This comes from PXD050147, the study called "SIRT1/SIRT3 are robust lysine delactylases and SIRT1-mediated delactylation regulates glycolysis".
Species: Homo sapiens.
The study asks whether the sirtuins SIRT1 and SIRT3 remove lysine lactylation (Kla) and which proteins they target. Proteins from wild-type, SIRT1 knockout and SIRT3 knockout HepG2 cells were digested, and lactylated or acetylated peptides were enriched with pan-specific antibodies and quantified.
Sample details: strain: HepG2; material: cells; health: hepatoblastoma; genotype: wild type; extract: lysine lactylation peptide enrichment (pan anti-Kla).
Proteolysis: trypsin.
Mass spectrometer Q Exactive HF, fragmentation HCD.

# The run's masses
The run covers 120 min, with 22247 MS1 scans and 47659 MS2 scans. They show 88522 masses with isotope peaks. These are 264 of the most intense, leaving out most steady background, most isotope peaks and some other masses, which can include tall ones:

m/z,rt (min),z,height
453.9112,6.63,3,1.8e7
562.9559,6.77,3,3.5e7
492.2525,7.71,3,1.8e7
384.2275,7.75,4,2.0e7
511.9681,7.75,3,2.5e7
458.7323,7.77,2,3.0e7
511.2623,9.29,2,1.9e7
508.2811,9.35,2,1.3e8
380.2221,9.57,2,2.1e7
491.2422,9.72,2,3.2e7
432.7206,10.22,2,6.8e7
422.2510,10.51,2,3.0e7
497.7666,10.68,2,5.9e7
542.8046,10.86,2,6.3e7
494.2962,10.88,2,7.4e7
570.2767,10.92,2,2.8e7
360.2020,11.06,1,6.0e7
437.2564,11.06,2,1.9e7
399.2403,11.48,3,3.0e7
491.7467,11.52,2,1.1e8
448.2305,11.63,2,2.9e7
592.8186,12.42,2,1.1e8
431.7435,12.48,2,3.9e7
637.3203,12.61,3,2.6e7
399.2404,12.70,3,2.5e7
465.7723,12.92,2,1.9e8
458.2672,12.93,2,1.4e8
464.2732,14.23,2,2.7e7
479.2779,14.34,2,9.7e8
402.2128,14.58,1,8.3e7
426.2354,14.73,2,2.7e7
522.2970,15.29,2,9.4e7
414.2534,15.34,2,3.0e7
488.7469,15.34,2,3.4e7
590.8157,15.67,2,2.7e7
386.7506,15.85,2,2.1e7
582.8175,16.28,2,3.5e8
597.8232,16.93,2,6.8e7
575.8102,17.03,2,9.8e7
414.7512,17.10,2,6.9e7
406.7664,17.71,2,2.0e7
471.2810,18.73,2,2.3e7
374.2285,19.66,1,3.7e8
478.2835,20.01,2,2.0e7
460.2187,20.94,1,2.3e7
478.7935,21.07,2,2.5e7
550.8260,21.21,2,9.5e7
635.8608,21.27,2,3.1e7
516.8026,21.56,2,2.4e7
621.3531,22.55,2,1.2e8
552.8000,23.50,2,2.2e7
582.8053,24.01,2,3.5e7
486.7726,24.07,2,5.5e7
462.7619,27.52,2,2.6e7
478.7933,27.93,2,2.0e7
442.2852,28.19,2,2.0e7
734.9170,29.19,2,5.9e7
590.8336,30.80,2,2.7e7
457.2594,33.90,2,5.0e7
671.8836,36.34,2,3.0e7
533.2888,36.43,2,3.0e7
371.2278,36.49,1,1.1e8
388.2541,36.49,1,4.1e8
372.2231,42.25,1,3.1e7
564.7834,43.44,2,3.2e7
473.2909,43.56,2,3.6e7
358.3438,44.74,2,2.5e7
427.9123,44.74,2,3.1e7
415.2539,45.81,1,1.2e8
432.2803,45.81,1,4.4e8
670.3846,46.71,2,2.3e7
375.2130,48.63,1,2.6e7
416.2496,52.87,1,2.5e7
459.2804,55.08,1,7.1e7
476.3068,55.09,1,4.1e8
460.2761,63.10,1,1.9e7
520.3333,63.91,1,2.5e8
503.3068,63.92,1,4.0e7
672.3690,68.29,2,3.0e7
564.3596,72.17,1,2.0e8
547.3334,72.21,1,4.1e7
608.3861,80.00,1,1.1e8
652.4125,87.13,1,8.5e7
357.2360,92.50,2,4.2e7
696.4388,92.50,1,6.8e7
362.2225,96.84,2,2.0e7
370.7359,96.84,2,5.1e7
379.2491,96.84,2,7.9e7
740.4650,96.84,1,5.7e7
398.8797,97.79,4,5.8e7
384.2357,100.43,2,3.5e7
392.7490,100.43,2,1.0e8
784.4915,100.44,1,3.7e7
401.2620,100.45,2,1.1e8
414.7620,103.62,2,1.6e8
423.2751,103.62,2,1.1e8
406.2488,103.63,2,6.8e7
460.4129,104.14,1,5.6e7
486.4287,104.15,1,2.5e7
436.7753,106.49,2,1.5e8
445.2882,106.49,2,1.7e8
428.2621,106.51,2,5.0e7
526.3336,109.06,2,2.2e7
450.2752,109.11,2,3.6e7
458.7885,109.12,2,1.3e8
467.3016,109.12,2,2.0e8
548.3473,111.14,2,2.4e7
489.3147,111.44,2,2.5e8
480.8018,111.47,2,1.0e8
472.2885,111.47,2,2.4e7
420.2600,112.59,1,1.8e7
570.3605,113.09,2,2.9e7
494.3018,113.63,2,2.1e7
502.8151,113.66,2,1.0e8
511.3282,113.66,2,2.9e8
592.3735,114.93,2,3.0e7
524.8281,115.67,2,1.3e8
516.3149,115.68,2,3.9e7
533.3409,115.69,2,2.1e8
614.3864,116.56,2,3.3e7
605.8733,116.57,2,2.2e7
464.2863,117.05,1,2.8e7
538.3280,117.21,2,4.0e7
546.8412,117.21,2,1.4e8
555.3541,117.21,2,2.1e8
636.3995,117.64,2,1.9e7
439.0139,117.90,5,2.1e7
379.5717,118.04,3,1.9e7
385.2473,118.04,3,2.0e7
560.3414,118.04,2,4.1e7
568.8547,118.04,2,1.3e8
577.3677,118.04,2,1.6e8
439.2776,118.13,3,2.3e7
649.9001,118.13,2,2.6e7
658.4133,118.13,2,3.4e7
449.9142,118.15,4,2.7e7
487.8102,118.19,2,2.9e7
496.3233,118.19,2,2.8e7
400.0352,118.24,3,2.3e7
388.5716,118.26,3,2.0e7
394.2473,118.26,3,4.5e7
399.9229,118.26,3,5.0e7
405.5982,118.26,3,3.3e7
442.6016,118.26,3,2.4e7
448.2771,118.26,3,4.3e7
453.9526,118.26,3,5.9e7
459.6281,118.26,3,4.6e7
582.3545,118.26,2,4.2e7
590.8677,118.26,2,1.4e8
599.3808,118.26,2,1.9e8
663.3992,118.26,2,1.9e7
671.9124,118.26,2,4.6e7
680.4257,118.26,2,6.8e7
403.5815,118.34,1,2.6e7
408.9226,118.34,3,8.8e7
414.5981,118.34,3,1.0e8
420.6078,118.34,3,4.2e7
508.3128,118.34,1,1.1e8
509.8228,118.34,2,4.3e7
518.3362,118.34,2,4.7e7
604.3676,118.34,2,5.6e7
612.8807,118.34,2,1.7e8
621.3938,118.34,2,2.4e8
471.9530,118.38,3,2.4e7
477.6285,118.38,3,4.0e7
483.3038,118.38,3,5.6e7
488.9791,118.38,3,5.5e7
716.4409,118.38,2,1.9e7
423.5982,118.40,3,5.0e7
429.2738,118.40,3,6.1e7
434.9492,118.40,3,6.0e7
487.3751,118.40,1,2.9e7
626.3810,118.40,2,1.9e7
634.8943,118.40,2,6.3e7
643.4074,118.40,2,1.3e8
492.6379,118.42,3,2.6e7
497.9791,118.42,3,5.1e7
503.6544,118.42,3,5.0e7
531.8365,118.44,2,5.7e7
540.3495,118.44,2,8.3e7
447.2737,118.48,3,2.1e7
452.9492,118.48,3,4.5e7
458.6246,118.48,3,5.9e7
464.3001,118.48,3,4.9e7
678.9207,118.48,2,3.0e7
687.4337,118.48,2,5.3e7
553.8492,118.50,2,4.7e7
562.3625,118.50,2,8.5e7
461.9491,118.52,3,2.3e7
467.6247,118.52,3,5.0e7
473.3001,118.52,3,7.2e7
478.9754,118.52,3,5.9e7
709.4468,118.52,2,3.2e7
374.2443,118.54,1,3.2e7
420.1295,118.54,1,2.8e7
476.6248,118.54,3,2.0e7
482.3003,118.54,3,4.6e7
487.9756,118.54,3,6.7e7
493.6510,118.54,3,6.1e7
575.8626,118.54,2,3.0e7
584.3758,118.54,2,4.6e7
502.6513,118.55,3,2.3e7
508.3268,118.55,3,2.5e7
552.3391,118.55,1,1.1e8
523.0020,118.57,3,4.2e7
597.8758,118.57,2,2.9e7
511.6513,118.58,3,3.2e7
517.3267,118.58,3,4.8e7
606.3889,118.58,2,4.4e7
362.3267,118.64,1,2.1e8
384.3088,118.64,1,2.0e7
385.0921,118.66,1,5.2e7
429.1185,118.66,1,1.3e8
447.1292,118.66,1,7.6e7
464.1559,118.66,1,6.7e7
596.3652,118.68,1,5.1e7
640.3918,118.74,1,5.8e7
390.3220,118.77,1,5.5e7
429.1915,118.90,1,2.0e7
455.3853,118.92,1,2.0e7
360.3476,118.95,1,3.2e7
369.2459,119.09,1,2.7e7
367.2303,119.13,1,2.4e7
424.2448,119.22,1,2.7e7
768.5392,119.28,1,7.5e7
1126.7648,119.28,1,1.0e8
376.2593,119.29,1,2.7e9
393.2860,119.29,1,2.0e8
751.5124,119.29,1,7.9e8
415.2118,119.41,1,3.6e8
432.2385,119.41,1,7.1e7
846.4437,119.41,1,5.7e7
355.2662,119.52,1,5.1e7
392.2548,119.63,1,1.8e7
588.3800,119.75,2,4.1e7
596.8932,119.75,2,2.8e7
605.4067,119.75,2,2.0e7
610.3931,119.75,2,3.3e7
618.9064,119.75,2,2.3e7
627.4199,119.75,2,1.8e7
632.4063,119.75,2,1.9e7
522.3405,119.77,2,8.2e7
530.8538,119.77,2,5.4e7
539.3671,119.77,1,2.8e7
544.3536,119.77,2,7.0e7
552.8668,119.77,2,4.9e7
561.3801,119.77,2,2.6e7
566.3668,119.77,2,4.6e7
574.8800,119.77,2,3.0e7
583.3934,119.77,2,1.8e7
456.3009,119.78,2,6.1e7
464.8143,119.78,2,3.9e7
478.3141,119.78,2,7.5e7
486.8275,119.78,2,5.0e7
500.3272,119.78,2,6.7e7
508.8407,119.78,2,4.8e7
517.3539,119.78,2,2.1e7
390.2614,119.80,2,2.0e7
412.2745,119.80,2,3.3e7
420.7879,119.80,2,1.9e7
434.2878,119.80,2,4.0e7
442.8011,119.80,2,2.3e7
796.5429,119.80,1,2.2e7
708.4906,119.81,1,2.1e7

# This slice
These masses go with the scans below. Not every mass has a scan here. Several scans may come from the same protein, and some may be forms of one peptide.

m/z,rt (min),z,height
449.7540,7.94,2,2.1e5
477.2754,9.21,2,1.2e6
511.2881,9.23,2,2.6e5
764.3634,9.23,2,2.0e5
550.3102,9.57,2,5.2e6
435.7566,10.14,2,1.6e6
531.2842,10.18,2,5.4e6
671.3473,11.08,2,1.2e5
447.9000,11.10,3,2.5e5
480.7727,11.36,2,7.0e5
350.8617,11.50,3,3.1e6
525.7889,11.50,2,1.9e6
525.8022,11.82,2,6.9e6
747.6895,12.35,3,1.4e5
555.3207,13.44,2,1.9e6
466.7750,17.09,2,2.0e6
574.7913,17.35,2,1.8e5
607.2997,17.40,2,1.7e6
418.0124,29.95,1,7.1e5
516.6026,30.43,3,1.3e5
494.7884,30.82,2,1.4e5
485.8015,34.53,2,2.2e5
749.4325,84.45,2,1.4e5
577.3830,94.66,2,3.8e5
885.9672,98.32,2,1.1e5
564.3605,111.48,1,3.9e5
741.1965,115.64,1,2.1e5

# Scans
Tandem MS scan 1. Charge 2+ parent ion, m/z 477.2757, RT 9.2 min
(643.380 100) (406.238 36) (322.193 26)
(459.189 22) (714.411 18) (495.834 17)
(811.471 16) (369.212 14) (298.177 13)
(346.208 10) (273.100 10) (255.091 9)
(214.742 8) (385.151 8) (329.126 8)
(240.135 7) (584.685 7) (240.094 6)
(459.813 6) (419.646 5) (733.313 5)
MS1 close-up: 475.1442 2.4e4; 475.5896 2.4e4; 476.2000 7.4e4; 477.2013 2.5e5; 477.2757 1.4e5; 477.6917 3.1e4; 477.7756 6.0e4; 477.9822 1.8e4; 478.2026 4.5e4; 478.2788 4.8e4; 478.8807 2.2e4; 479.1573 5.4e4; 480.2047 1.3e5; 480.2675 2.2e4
Proposed peptide: AAPAPK(lac)AQK, 90%
From: Large ribosomal subunit protein eL14 (RPL14, P50914)
Peaks accounted for: b3 (240.135), int(PK(lac)) (298.177), y5++ (322.193), y3 (346.208), int(APK(lac)) (369.212), y7++ (406.238), y5 (643.380), y6 (714.411), y7 (811.471)

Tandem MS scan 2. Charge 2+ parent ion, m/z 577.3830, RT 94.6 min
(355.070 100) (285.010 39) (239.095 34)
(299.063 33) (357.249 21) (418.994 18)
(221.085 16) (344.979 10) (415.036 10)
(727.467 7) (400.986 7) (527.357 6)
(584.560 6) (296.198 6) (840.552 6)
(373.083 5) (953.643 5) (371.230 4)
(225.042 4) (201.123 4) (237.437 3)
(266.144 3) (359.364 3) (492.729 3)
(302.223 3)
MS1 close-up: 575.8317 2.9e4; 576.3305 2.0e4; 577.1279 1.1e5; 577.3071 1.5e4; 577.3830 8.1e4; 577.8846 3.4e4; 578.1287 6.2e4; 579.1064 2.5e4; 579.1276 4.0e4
Proposed peptide: VTILK(lac)GIPIK, 90%
From: Methyl-CpG-binding domain protein 4 (MBD4, O95243)
Peaks accounted for: b2 (201.123), b3-H2O (296.198), y3 (357.249), y5 (527.357), y6 (727.467), y7 (840.552), y8 (953.643)

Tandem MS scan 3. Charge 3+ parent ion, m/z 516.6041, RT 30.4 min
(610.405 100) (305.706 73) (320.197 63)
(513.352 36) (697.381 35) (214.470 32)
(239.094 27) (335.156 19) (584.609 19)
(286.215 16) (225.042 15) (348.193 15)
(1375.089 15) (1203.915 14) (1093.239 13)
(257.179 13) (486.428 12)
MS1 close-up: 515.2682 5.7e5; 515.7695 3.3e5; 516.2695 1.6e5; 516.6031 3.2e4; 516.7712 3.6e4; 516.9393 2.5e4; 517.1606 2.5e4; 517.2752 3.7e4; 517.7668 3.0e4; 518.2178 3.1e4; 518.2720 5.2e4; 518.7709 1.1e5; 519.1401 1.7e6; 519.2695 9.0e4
Proposed peptide: K(lac)FSAGGDSDPPLKR at M+1, 40% / other, 60%
From: Zinc finger CCCH domain-containing protein 11A (ZC3H11A, O75152), if the peptide is right
Peaks accounted for: y4++ (257.179), y5++ (305.706), a2 (320.197), b2 (348.193), y4 (513.352), y5 (610.405)

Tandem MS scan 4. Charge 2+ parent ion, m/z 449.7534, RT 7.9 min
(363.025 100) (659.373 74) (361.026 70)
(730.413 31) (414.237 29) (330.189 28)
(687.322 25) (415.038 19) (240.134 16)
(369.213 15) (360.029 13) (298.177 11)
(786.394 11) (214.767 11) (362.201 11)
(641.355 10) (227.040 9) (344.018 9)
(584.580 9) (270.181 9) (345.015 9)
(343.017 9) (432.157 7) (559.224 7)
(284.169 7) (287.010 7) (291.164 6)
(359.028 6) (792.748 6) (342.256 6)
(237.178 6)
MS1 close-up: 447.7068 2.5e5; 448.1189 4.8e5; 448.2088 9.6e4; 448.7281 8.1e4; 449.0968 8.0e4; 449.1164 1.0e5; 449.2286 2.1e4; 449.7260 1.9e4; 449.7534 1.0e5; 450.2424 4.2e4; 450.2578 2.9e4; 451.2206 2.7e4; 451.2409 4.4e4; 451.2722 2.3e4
Proposed peptide: APAPK(lac)ASGK, 85% / other, 15%
From: Large ribosomal subunit protein eL14 (RPL14, P50914)
Peaks accounted for: b3 (240.134), y3 (291.164), y6++ (330.189), y4 (362.201), int(APK(lac)) (369.213), y8++ (414.237), y6-H2O (641.355), y6 (659.373), y7 (730.413)

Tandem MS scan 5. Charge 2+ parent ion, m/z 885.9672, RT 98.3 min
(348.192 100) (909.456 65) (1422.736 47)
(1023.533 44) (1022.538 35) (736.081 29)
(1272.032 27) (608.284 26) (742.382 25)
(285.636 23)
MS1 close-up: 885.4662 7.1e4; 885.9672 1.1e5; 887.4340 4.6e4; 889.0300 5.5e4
Proposed peptide: FK(lac)SEALLSTLTSDASK at M+1, 40% / other, 60%
From: Inhibitor of growth protein 3 (ING3, Q9NXR8), if the peptide is right
Peaks accounted for: b2 (348.192), y6 (608.284), y9 (909.456), y10 (1022.538), y10 isotope (1023.533), y14 (1422.736)

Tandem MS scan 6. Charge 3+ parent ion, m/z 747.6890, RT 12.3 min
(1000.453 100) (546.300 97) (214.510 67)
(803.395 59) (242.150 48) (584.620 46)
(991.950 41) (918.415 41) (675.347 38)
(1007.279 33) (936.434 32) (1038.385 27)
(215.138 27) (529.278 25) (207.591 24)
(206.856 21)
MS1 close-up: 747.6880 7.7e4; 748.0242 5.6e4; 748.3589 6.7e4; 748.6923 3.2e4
Proposed peptide: LQQQQRPEDAEDGAEGGGK(lac)R, 40% / other, 60%
From: RNA cytosine C(5)-methyltransferase NSUN2 (NSUN2, Q08J23), if the peptide is right
Peaks accounted for: b2 (242.150), y5-NH3 (529.278), y5 (546.300), y6 (675.347), y8 (803.395), y9 (918.415), y17++ (936.434), y18-NH3++ (991.950), y18++ (1000.453)

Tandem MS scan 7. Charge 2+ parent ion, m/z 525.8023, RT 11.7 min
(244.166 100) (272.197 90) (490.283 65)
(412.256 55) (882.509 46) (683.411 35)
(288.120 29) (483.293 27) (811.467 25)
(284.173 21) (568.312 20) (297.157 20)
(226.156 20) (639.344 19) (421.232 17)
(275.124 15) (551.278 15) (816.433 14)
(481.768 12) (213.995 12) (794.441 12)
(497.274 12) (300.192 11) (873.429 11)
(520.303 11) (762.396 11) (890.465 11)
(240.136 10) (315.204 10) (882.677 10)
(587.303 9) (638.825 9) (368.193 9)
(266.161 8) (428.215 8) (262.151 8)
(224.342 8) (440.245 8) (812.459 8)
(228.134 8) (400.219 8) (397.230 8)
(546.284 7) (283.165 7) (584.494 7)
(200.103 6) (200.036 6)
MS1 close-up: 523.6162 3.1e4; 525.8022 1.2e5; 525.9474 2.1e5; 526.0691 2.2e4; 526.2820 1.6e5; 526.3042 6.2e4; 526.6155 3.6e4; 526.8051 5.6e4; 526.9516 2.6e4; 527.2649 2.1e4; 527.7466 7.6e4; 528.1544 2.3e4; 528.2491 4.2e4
Proposed peptide: APAQK(lac)APAPK, 90%
From: Large ribosomal subunit protein eL14 (RPL14, P50914)
Peaks accounted for: int(AQ) (200.103), y2-H2O (226.156), b3 (240.136), y2 (244.166), int(PAQ) (297.157), y3 (315.204), b4 (368.193), int(AQK(lac)) (400.219), y4 (412.256), y9-NH3++ (481.768), y5 (483.293), y9++ (490.283), int(PAQK(lac)) (497.274), b5-NH3 (551.278), b5 (568.312), b6 (639.344), y6 (683.411), y7-NH3 (794.441), y7 (811.467), y8 (882.509)

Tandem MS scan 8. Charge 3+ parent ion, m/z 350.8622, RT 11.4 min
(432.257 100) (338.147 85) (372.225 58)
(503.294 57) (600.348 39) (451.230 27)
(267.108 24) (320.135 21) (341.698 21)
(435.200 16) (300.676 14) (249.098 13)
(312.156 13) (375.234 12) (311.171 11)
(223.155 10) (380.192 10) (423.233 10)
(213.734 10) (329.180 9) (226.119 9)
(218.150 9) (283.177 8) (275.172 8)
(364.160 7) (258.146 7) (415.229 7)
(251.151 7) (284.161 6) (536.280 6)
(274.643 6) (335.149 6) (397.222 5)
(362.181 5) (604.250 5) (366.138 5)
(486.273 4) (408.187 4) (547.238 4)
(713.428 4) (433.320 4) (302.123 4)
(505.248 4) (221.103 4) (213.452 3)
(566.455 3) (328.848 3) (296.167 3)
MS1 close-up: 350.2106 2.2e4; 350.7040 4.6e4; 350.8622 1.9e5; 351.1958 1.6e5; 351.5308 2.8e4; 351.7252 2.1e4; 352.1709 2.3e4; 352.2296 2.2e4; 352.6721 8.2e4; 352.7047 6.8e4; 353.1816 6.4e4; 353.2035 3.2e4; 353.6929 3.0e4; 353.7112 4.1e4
Proposed peptide: AEHIPAGK(lac)R, 90%
From: PDZ and LIM domain protein 5 (PDLIM5, Q96HC4)
Peaks accounted for: int(HI-CO) (223.155), b4++ (226.119), int(EH-H2O) (249.098), int(HI) (251.151), int(GK(lac)) (258.146), int(EH) (267.108), b5++ (274.643), y5++ (300.676), b3-H2O (320.135), int(AGK(lac)) (329.180), b3 (338.147), int(EHI-H2O) (362.181), y2 (375.234), int(EHI) (380.192), y3-NH3 (415.229), a4 (423.233), y3 (432.257), b4 (451.230), y4-NH3 (486.273), y4 (503.294), y5 (600.348), y6 (713.428)

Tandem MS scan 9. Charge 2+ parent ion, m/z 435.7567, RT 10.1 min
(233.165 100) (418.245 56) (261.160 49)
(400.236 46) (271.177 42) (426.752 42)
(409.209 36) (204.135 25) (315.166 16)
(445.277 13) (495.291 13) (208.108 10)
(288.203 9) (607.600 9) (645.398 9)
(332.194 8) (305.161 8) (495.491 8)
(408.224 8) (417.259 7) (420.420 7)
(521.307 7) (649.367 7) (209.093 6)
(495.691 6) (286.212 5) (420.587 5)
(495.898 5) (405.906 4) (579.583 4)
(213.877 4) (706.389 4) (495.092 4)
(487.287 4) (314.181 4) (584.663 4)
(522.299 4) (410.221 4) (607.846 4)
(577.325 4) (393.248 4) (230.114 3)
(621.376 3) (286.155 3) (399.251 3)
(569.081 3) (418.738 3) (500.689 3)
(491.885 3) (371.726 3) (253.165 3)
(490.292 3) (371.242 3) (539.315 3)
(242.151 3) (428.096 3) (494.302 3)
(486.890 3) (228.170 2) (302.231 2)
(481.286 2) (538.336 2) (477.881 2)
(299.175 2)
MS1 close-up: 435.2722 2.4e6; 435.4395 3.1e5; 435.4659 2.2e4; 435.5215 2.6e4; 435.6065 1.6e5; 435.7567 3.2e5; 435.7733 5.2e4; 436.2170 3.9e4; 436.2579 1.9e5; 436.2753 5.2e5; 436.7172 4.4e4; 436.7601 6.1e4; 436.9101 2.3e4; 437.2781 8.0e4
Proposed peptide: QPK(lac)LQGK, 90%
From: RNA cytosine C(5)-methyltransferase NSUN2 (NSUN2, Q08J23)
Peaks accounted for: y2 (204.135), b2-H2O (208.108), b2-NH3 (209.093), b4-H2O++ (261.160), y3-H2O (314.181), y3-NH3 (315.166), y3 (332.194), y6++ (371.726), b3-H2O (408.224), b3-NH3 (409.209), p-H2O++ (426.752), y4 (445.277), b4-H2O (521.307), b4 (539.315), y5 (645.398), b5-H2O (649.367), b6-H2O (706.389)

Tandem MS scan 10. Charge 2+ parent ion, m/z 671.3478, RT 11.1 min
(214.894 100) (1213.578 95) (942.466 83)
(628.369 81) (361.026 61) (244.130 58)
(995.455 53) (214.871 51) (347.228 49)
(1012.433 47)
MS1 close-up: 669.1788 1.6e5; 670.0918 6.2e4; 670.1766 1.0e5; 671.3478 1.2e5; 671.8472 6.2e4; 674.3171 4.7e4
Proposed peptide: KDGVC(cam)GPPPSK(lac)K, 35% / KDGVC(cam)GPPPSKK(lac), 5% / other, 60%
From: RNA cytosine C(5)-methyltransferase NSUN2 (NSUN2, Q08J23), if the peptide is right
Fragments explained for the first candidate: b2 (244.130), y2 (347.228), y5 (628.369), y8 (942.466), b10 (995.455), y11 (1213.578)

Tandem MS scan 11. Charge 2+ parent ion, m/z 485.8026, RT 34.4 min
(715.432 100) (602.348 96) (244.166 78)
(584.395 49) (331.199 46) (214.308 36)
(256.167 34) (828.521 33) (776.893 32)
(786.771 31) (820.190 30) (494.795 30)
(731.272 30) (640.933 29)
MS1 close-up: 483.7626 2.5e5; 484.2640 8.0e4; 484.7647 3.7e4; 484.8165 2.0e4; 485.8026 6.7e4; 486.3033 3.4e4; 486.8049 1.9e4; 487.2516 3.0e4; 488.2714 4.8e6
Proposed peptide: AALLK(lac)ASPK, 90%
From: Large ribosomal subunit protein eL14 (RPL14, P50914)
Peaks accounted for: y2 (244.166), b3 (256.167), y3 (331.199), y5 (602.348), y6 (715.432), y7 (828.521)

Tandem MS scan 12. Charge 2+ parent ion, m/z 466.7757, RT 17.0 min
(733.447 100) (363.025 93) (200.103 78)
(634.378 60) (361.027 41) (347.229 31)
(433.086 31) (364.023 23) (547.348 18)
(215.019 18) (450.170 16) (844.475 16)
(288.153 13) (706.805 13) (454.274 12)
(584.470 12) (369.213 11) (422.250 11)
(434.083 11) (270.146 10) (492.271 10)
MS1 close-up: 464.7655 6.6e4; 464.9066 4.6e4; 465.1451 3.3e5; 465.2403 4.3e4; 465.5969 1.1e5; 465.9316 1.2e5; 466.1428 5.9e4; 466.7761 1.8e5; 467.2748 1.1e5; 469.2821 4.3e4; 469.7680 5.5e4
Proposed peptide: AQVSK(lac)SLK, 75% / other, 25%
From: Zinc finger CCCH domain-containing protein 11A (ZC3H11A, O75152) (or a close relative), if the peptide is right
Peaks accounted for: b2 (200.103), y3 (347.229), y7-H2O++ (422.250), y4 (547.348), y5 (634.378), y6 (733.447), y7-NH3 (844.475)

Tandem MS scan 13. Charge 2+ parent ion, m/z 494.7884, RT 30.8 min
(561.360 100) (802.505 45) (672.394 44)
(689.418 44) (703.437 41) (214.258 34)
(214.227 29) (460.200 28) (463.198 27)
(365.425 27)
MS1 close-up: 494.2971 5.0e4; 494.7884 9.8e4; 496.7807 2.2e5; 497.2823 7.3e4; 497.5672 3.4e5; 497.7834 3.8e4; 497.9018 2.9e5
Proposed peptide: GELQTK(lac)LK, 35% / GELQTKLK(lac), 5% / other, 60%
From: Zinc finger CCCH domain-containing protein 11A (ZC3H11A, O75152), if the peptide is right
Fragments explained for the first candidate: y4 (561.360), y5-NH3 (672.394), y5 (689.418), y6 (802.505)

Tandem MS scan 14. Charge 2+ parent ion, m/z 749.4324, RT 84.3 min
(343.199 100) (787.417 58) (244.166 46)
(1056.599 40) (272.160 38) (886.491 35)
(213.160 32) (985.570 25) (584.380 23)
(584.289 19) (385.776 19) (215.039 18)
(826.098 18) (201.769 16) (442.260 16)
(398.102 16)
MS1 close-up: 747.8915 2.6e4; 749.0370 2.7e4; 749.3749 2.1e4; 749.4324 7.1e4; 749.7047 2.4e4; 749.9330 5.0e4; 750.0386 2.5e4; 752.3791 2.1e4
Proposed peptide: K(lac)AAVAVVPLVSEDK, 40% / other, 60%
From: Zinc finger CCCH domain-containing protein 11A (ZC3H11A, O75152), if the peptide is right
Peaks accounted for: int(LV) (213.160), a2 (244.166), b2 (272.160), b3 (343.199), b4 (442.260), y7 (787.417), y8 (886.491), y9 (985.570), y10 (1056.599)

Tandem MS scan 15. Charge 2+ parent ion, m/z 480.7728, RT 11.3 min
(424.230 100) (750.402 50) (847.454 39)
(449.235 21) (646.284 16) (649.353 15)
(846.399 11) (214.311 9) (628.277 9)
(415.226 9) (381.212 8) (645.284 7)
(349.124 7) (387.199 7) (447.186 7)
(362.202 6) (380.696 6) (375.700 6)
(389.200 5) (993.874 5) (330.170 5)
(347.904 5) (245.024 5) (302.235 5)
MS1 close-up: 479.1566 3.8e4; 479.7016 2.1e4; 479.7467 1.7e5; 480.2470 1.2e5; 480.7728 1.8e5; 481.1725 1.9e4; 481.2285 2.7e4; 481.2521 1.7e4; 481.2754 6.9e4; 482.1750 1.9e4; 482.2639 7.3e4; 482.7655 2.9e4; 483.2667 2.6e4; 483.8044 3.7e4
Proposed peptide: LPTK(lac)SSQK, 75% / other, 25%
From: Zinc finger CCCH domain-containing protein 11A (ZC3H11A, O75152) (or a close relative), if the peptide is right
Peaks accounted for: y3 (362.202), y6++ (375.700), y7-H2O++ (415.226), y7++ (424.230), y4 (449.235), y5 (649.353), y6 (750.402), y7 (847.454)

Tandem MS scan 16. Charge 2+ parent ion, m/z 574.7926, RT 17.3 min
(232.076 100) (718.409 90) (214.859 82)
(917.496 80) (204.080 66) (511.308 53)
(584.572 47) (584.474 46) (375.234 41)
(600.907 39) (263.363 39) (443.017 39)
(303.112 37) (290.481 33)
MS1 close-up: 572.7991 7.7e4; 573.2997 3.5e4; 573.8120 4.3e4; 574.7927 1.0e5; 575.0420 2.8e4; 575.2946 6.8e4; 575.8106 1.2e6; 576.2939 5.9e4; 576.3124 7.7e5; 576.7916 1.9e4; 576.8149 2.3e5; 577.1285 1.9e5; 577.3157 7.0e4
Proposed peptide: C(cam)AAQTLEK(lac)R, 70% / other, 30%
From: Zinc finger CCCH domain-containing protein 11A (ZC3H11A, O75152), if the peptide is right
Peaks accounted for: a2 (204.080), b2 (232.076), b3 (303.112), y2 (375.234), y5 (718.409), y7 (917.496)

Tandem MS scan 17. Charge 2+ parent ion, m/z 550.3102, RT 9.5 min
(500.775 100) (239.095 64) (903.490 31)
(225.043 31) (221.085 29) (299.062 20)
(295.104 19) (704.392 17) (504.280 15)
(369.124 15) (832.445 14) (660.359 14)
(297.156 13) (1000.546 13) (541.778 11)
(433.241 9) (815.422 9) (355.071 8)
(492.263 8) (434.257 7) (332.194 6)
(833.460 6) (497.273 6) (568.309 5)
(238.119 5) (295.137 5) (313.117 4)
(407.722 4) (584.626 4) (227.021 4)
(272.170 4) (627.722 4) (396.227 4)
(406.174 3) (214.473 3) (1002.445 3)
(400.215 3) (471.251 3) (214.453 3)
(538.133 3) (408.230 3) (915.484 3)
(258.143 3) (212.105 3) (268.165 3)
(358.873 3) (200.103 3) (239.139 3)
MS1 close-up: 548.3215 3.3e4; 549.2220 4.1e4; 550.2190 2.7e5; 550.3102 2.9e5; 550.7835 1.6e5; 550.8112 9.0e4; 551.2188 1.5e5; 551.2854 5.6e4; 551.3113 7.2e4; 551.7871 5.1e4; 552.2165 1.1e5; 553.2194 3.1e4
Proposed peptide: VPAQK(lac)ATGQK, 90%
From: Large ribosomal subunit protein eL14 (RPL14, P50914)
Peaks accounted for: int(AQ) (200.103), y2-NH3 (258.143), b3 (268.165), int(PAQ) (297.156), y3 (332.194), b4 (396.227), y7-H2O++ (407.722), y4 (433.241), y9-NH3++ (492.263), int(PAQK(lac)) (497.273), y9++ (500.775), y5 (504.280), int(PAQK(lac)A) (568.309), y6 (704.392), y7-NH3 (815.422), y7 (832.445), y8 (903.490), y9 (1000.546)

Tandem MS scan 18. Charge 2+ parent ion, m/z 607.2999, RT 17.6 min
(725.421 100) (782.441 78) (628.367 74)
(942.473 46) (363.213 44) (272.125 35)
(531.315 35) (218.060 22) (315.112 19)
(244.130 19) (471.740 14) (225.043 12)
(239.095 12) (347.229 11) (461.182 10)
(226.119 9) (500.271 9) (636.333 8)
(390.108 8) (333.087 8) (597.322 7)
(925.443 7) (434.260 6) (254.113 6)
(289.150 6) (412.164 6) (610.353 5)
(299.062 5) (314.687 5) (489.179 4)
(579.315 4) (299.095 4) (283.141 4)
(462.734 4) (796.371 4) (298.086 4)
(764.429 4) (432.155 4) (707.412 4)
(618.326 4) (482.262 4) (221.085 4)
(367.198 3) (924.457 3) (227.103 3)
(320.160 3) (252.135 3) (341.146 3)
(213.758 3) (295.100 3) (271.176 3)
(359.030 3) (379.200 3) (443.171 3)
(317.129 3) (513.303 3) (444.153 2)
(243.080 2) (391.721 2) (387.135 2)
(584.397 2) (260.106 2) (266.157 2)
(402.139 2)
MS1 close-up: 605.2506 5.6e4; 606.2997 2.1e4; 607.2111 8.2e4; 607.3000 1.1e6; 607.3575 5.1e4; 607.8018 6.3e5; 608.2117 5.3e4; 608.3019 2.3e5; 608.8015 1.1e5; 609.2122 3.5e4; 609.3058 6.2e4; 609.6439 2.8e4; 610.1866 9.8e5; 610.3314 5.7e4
Proposed peptide: DGVC(cam)GPPPSK(lac)K, 85% / other, 15%
From: RNA cytosine C(5)-methyltransferase NSUN2 (NSUN2, Q08J23)
Peaks accounted for: int(C(cam)G) (218.060), a3 (244.130), int(GPP) (252.135), b3-H2O (254.113), int(VC(cam)) (260.106), b3 (272.125), y5++ (314.687), int(C(cam)GP) (315.112), int(GVC(cam)) (317.129), y2 (347.229), y6++ (363.213), int(PPPS) (379.200), y7++ (391.721), int(C(cam)GPP) (412.164), b4 (432.155), y3 (434.260), a5 (461.182), y8-H2O++ (462.734), y8++ (471.740), int(PPSK(lac)) (482.262), b5 (489.179), y4-H2O (513.303), y4 (531.315), int(PPPSK(lac)) (579.315), y5-H2O (610.353), y5 (628.367), y6-H2O (707.412), y6 (725.421), y7-H2O (764.429), y7 (782.441), y8-H2O (924.457), y8-NH3 (925.443), y8 (942.473)

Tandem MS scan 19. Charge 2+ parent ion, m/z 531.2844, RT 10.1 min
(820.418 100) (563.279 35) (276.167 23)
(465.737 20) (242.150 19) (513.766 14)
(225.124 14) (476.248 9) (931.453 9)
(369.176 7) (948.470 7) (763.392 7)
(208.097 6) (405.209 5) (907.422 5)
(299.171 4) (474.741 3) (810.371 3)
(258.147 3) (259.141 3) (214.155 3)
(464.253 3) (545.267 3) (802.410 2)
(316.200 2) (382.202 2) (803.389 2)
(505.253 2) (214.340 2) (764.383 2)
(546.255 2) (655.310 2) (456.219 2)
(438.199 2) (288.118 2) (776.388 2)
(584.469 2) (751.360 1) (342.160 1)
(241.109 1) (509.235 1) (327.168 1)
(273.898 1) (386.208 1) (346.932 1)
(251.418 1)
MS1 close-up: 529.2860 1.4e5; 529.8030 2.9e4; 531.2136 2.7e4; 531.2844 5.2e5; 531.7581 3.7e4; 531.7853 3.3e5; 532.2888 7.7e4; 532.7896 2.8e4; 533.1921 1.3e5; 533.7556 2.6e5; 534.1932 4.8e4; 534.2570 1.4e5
Proposed peptide: LQGK(lac)SAETR, 90%
From: RNA cytosine C(5)-methyltransferase NSUN2 (NSUN2, Q08J23)
Peaks accounted for: a2 (214.155), b2-NH3 (225.124), b2 (242.150), int(GK(lac)) (258.147), y2-NH3 (259.141), y2 (276.167), int(SAE) (288.118), b3 (299.171), y6++ (382.202), y3 (405.209), y8-H2O++ (465.737), y8++ (474.741), y4 (476.248), y5-H2O (545.267), y5-NH3 (546.255), y5 (563.279), y6 (763.392), y7-H2O (802.410), y7-NH3 (803.389), y7 (820.418), y8-NH3 (931.453), y8 (948.470)

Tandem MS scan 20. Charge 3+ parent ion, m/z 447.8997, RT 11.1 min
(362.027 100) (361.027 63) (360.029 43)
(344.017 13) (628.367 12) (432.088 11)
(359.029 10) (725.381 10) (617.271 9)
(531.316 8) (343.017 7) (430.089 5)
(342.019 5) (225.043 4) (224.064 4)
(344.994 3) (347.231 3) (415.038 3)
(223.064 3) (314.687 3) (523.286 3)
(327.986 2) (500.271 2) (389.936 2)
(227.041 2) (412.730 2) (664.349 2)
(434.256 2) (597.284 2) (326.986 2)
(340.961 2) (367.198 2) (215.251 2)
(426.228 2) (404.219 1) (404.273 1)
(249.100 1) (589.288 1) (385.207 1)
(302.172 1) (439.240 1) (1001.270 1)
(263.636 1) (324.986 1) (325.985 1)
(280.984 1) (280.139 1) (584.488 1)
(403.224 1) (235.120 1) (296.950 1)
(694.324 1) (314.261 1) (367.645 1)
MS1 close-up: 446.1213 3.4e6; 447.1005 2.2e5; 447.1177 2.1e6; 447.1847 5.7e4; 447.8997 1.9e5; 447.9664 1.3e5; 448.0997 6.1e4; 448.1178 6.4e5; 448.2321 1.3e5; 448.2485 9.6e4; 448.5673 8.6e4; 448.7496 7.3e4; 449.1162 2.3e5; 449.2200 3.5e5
Proposed peptide: KDGVC(cam)GPPPSKK(lac), 30% / KDGVC(cam)GPPPSK(lac)K, 10% / other, 60%
From: RNA cytosine C(5)-methyltransferase NSUN2 (NSUN2, Q08J23), if the peptide is right
Fragments explained for the first candidate: y5++ (314.687), y2 (347.231), y3 (434.256), y4 (531.316), b6 (617.271), y5 (628.367)

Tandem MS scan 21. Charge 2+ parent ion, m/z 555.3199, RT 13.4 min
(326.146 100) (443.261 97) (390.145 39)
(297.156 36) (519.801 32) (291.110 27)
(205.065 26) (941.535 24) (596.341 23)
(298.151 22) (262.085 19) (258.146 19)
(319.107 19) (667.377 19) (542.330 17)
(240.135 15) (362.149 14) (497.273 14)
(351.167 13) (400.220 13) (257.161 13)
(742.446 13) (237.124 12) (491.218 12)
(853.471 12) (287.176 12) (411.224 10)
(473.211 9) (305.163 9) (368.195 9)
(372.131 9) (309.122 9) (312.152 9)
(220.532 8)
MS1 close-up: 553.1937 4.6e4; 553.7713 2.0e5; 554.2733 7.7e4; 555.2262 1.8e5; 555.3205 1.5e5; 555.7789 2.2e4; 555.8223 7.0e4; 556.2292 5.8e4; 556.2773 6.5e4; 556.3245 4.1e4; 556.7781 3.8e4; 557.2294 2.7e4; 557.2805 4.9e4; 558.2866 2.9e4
Proposed peptide: APAQK(lac)VPAQK, 90%
From: Large ribosomal subunit protein eL14 (RPL14, P50914)
Peaks accounted for: b3 (240.135), y2-H2O (257.161), y2-NH3 (258.146), int(PAQ) (297.156), b4-NH3 (351.167), b4 (368.195), int(AQK(lac)) (400.220), y4 (443.261), int(PAQK(lac)) (497.273), y9++ (519.801), y5 (542.330), int(PAQK(lac)V) (596.341), b6 (667.377), y6 (742.446), y7-NH3 (853.471), y8 (941.535)

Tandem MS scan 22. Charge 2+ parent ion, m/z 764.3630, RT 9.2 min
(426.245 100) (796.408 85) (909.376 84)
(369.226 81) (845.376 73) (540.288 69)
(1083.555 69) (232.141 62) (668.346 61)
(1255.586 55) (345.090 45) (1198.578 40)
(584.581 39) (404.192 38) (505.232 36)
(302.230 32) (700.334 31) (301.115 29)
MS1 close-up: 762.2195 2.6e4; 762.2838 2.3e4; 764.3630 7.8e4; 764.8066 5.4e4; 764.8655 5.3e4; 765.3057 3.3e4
Proposed peptide: GSQGDSK(lac)QQNGPPR, 90%
From: PDZ and LIM domain protein 5 (PDLIM5, Q96HC4)
Peaks accounted for: int(QGD) (301.115), y3 (369.226), y4 (426.245), y5 (540.288), y6 (668.346), y7 (796.408), y9 (1083.555), y10 (1198.578), y11 (1255.586)

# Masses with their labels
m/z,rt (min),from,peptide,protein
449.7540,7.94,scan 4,APAPK(lac)ASGK,RPL14
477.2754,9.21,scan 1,AAPAPK(lac)AQK,RPL14
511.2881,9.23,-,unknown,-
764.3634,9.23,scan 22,GSQGDSK(lac)QQNGPPR,PDLIM5
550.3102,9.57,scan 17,VPAQK(lac)ATGQK,RPL14
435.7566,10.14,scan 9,QPK(lac)LQGK,NSUN2
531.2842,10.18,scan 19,LQGK(lac)SAETR,NSUN2
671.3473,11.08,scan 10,KDGVC(cam)GPPPSK(lac)K (only a guess),"NSUN2, if the peptide is right"
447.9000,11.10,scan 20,KDGVC(cam)GPPPSKK(lac) (only a guess),"NSUN2, if the peptide is right"
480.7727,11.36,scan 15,LPTK(lac)SSQK (uncertain),"ZC3H11A (or a close relative), if the peptide is right"
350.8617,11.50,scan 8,AEHIPAGK(lac)R,PDLIM5
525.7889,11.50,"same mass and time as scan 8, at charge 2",AEHIPAGK(lac)R,PDLIM5
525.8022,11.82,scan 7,APAQK(lac)APAPK,RPL14
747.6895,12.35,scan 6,LQQQQRPEDAEDGAEGGGK(lac)R (only a guess),"NSUN2, if the peptide is right"
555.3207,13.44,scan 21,APAQK(lac)VPAQK,RPL14
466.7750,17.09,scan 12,AQVSK(lac)SLK (uncertain),"ZC3H11A (or a close relative), if the peptide is right"
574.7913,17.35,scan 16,C(cam)AAQTLEK(lac)R (uncertain),"ZC3H11A, if the peptide is right"
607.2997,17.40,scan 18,DGVC(cam)GPPPSK(lac)K,NSUN2
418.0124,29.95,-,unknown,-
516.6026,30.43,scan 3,K(lac)FSAGGDSDPPLKR at M+1 (only a guess),"ZC3H11A, if the peptide is right"
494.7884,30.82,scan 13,GELQTK(lac)LK (only a guess),"ZC3H11A, if the peptide is right"
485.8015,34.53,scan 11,AALLK(lac)ASPK,RPL14
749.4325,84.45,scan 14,K(lac)AAVAVVPLVSEDK (only a guess),"ZC3H11A, if the peptide is right"
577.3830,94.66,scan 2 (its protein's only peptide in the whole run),VTILK(lac)GIPIK,MBD4 (rests on one peptide)
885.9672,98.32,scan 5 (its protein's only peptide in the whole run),FK(lac)SEALLSTLTSDASK at M+1 (only a guess),"ING3, if the peptide is right (rests on one peptide)"
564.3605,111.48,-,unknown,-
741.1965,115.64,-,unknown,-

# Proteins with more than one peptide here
- Scans 1, 4, 7, 11, 17 and 21: 6 peptides of Large ribosomal subunit protein eL14 (RPL14, P50914). These scans cover residues 133-141, 173-196 and 200-213 of its 215 residues.
- Scans 8 and 22: 2 peptides of PDZ and LIM domain protein 5 (PDLIM5, Q96HC4). These scans cover residues 227-240 and 408-416 of its 596 residues.
- Scans 9, 18 and 19: 3 peptides of RNA cytosine C(5)-methyltransferase NSUN2 (NSUN2, Q08J23). These scans cover residues 439-450 and 499-509 of its 767 residues. Scans 6, 10 and 20 may belong here too.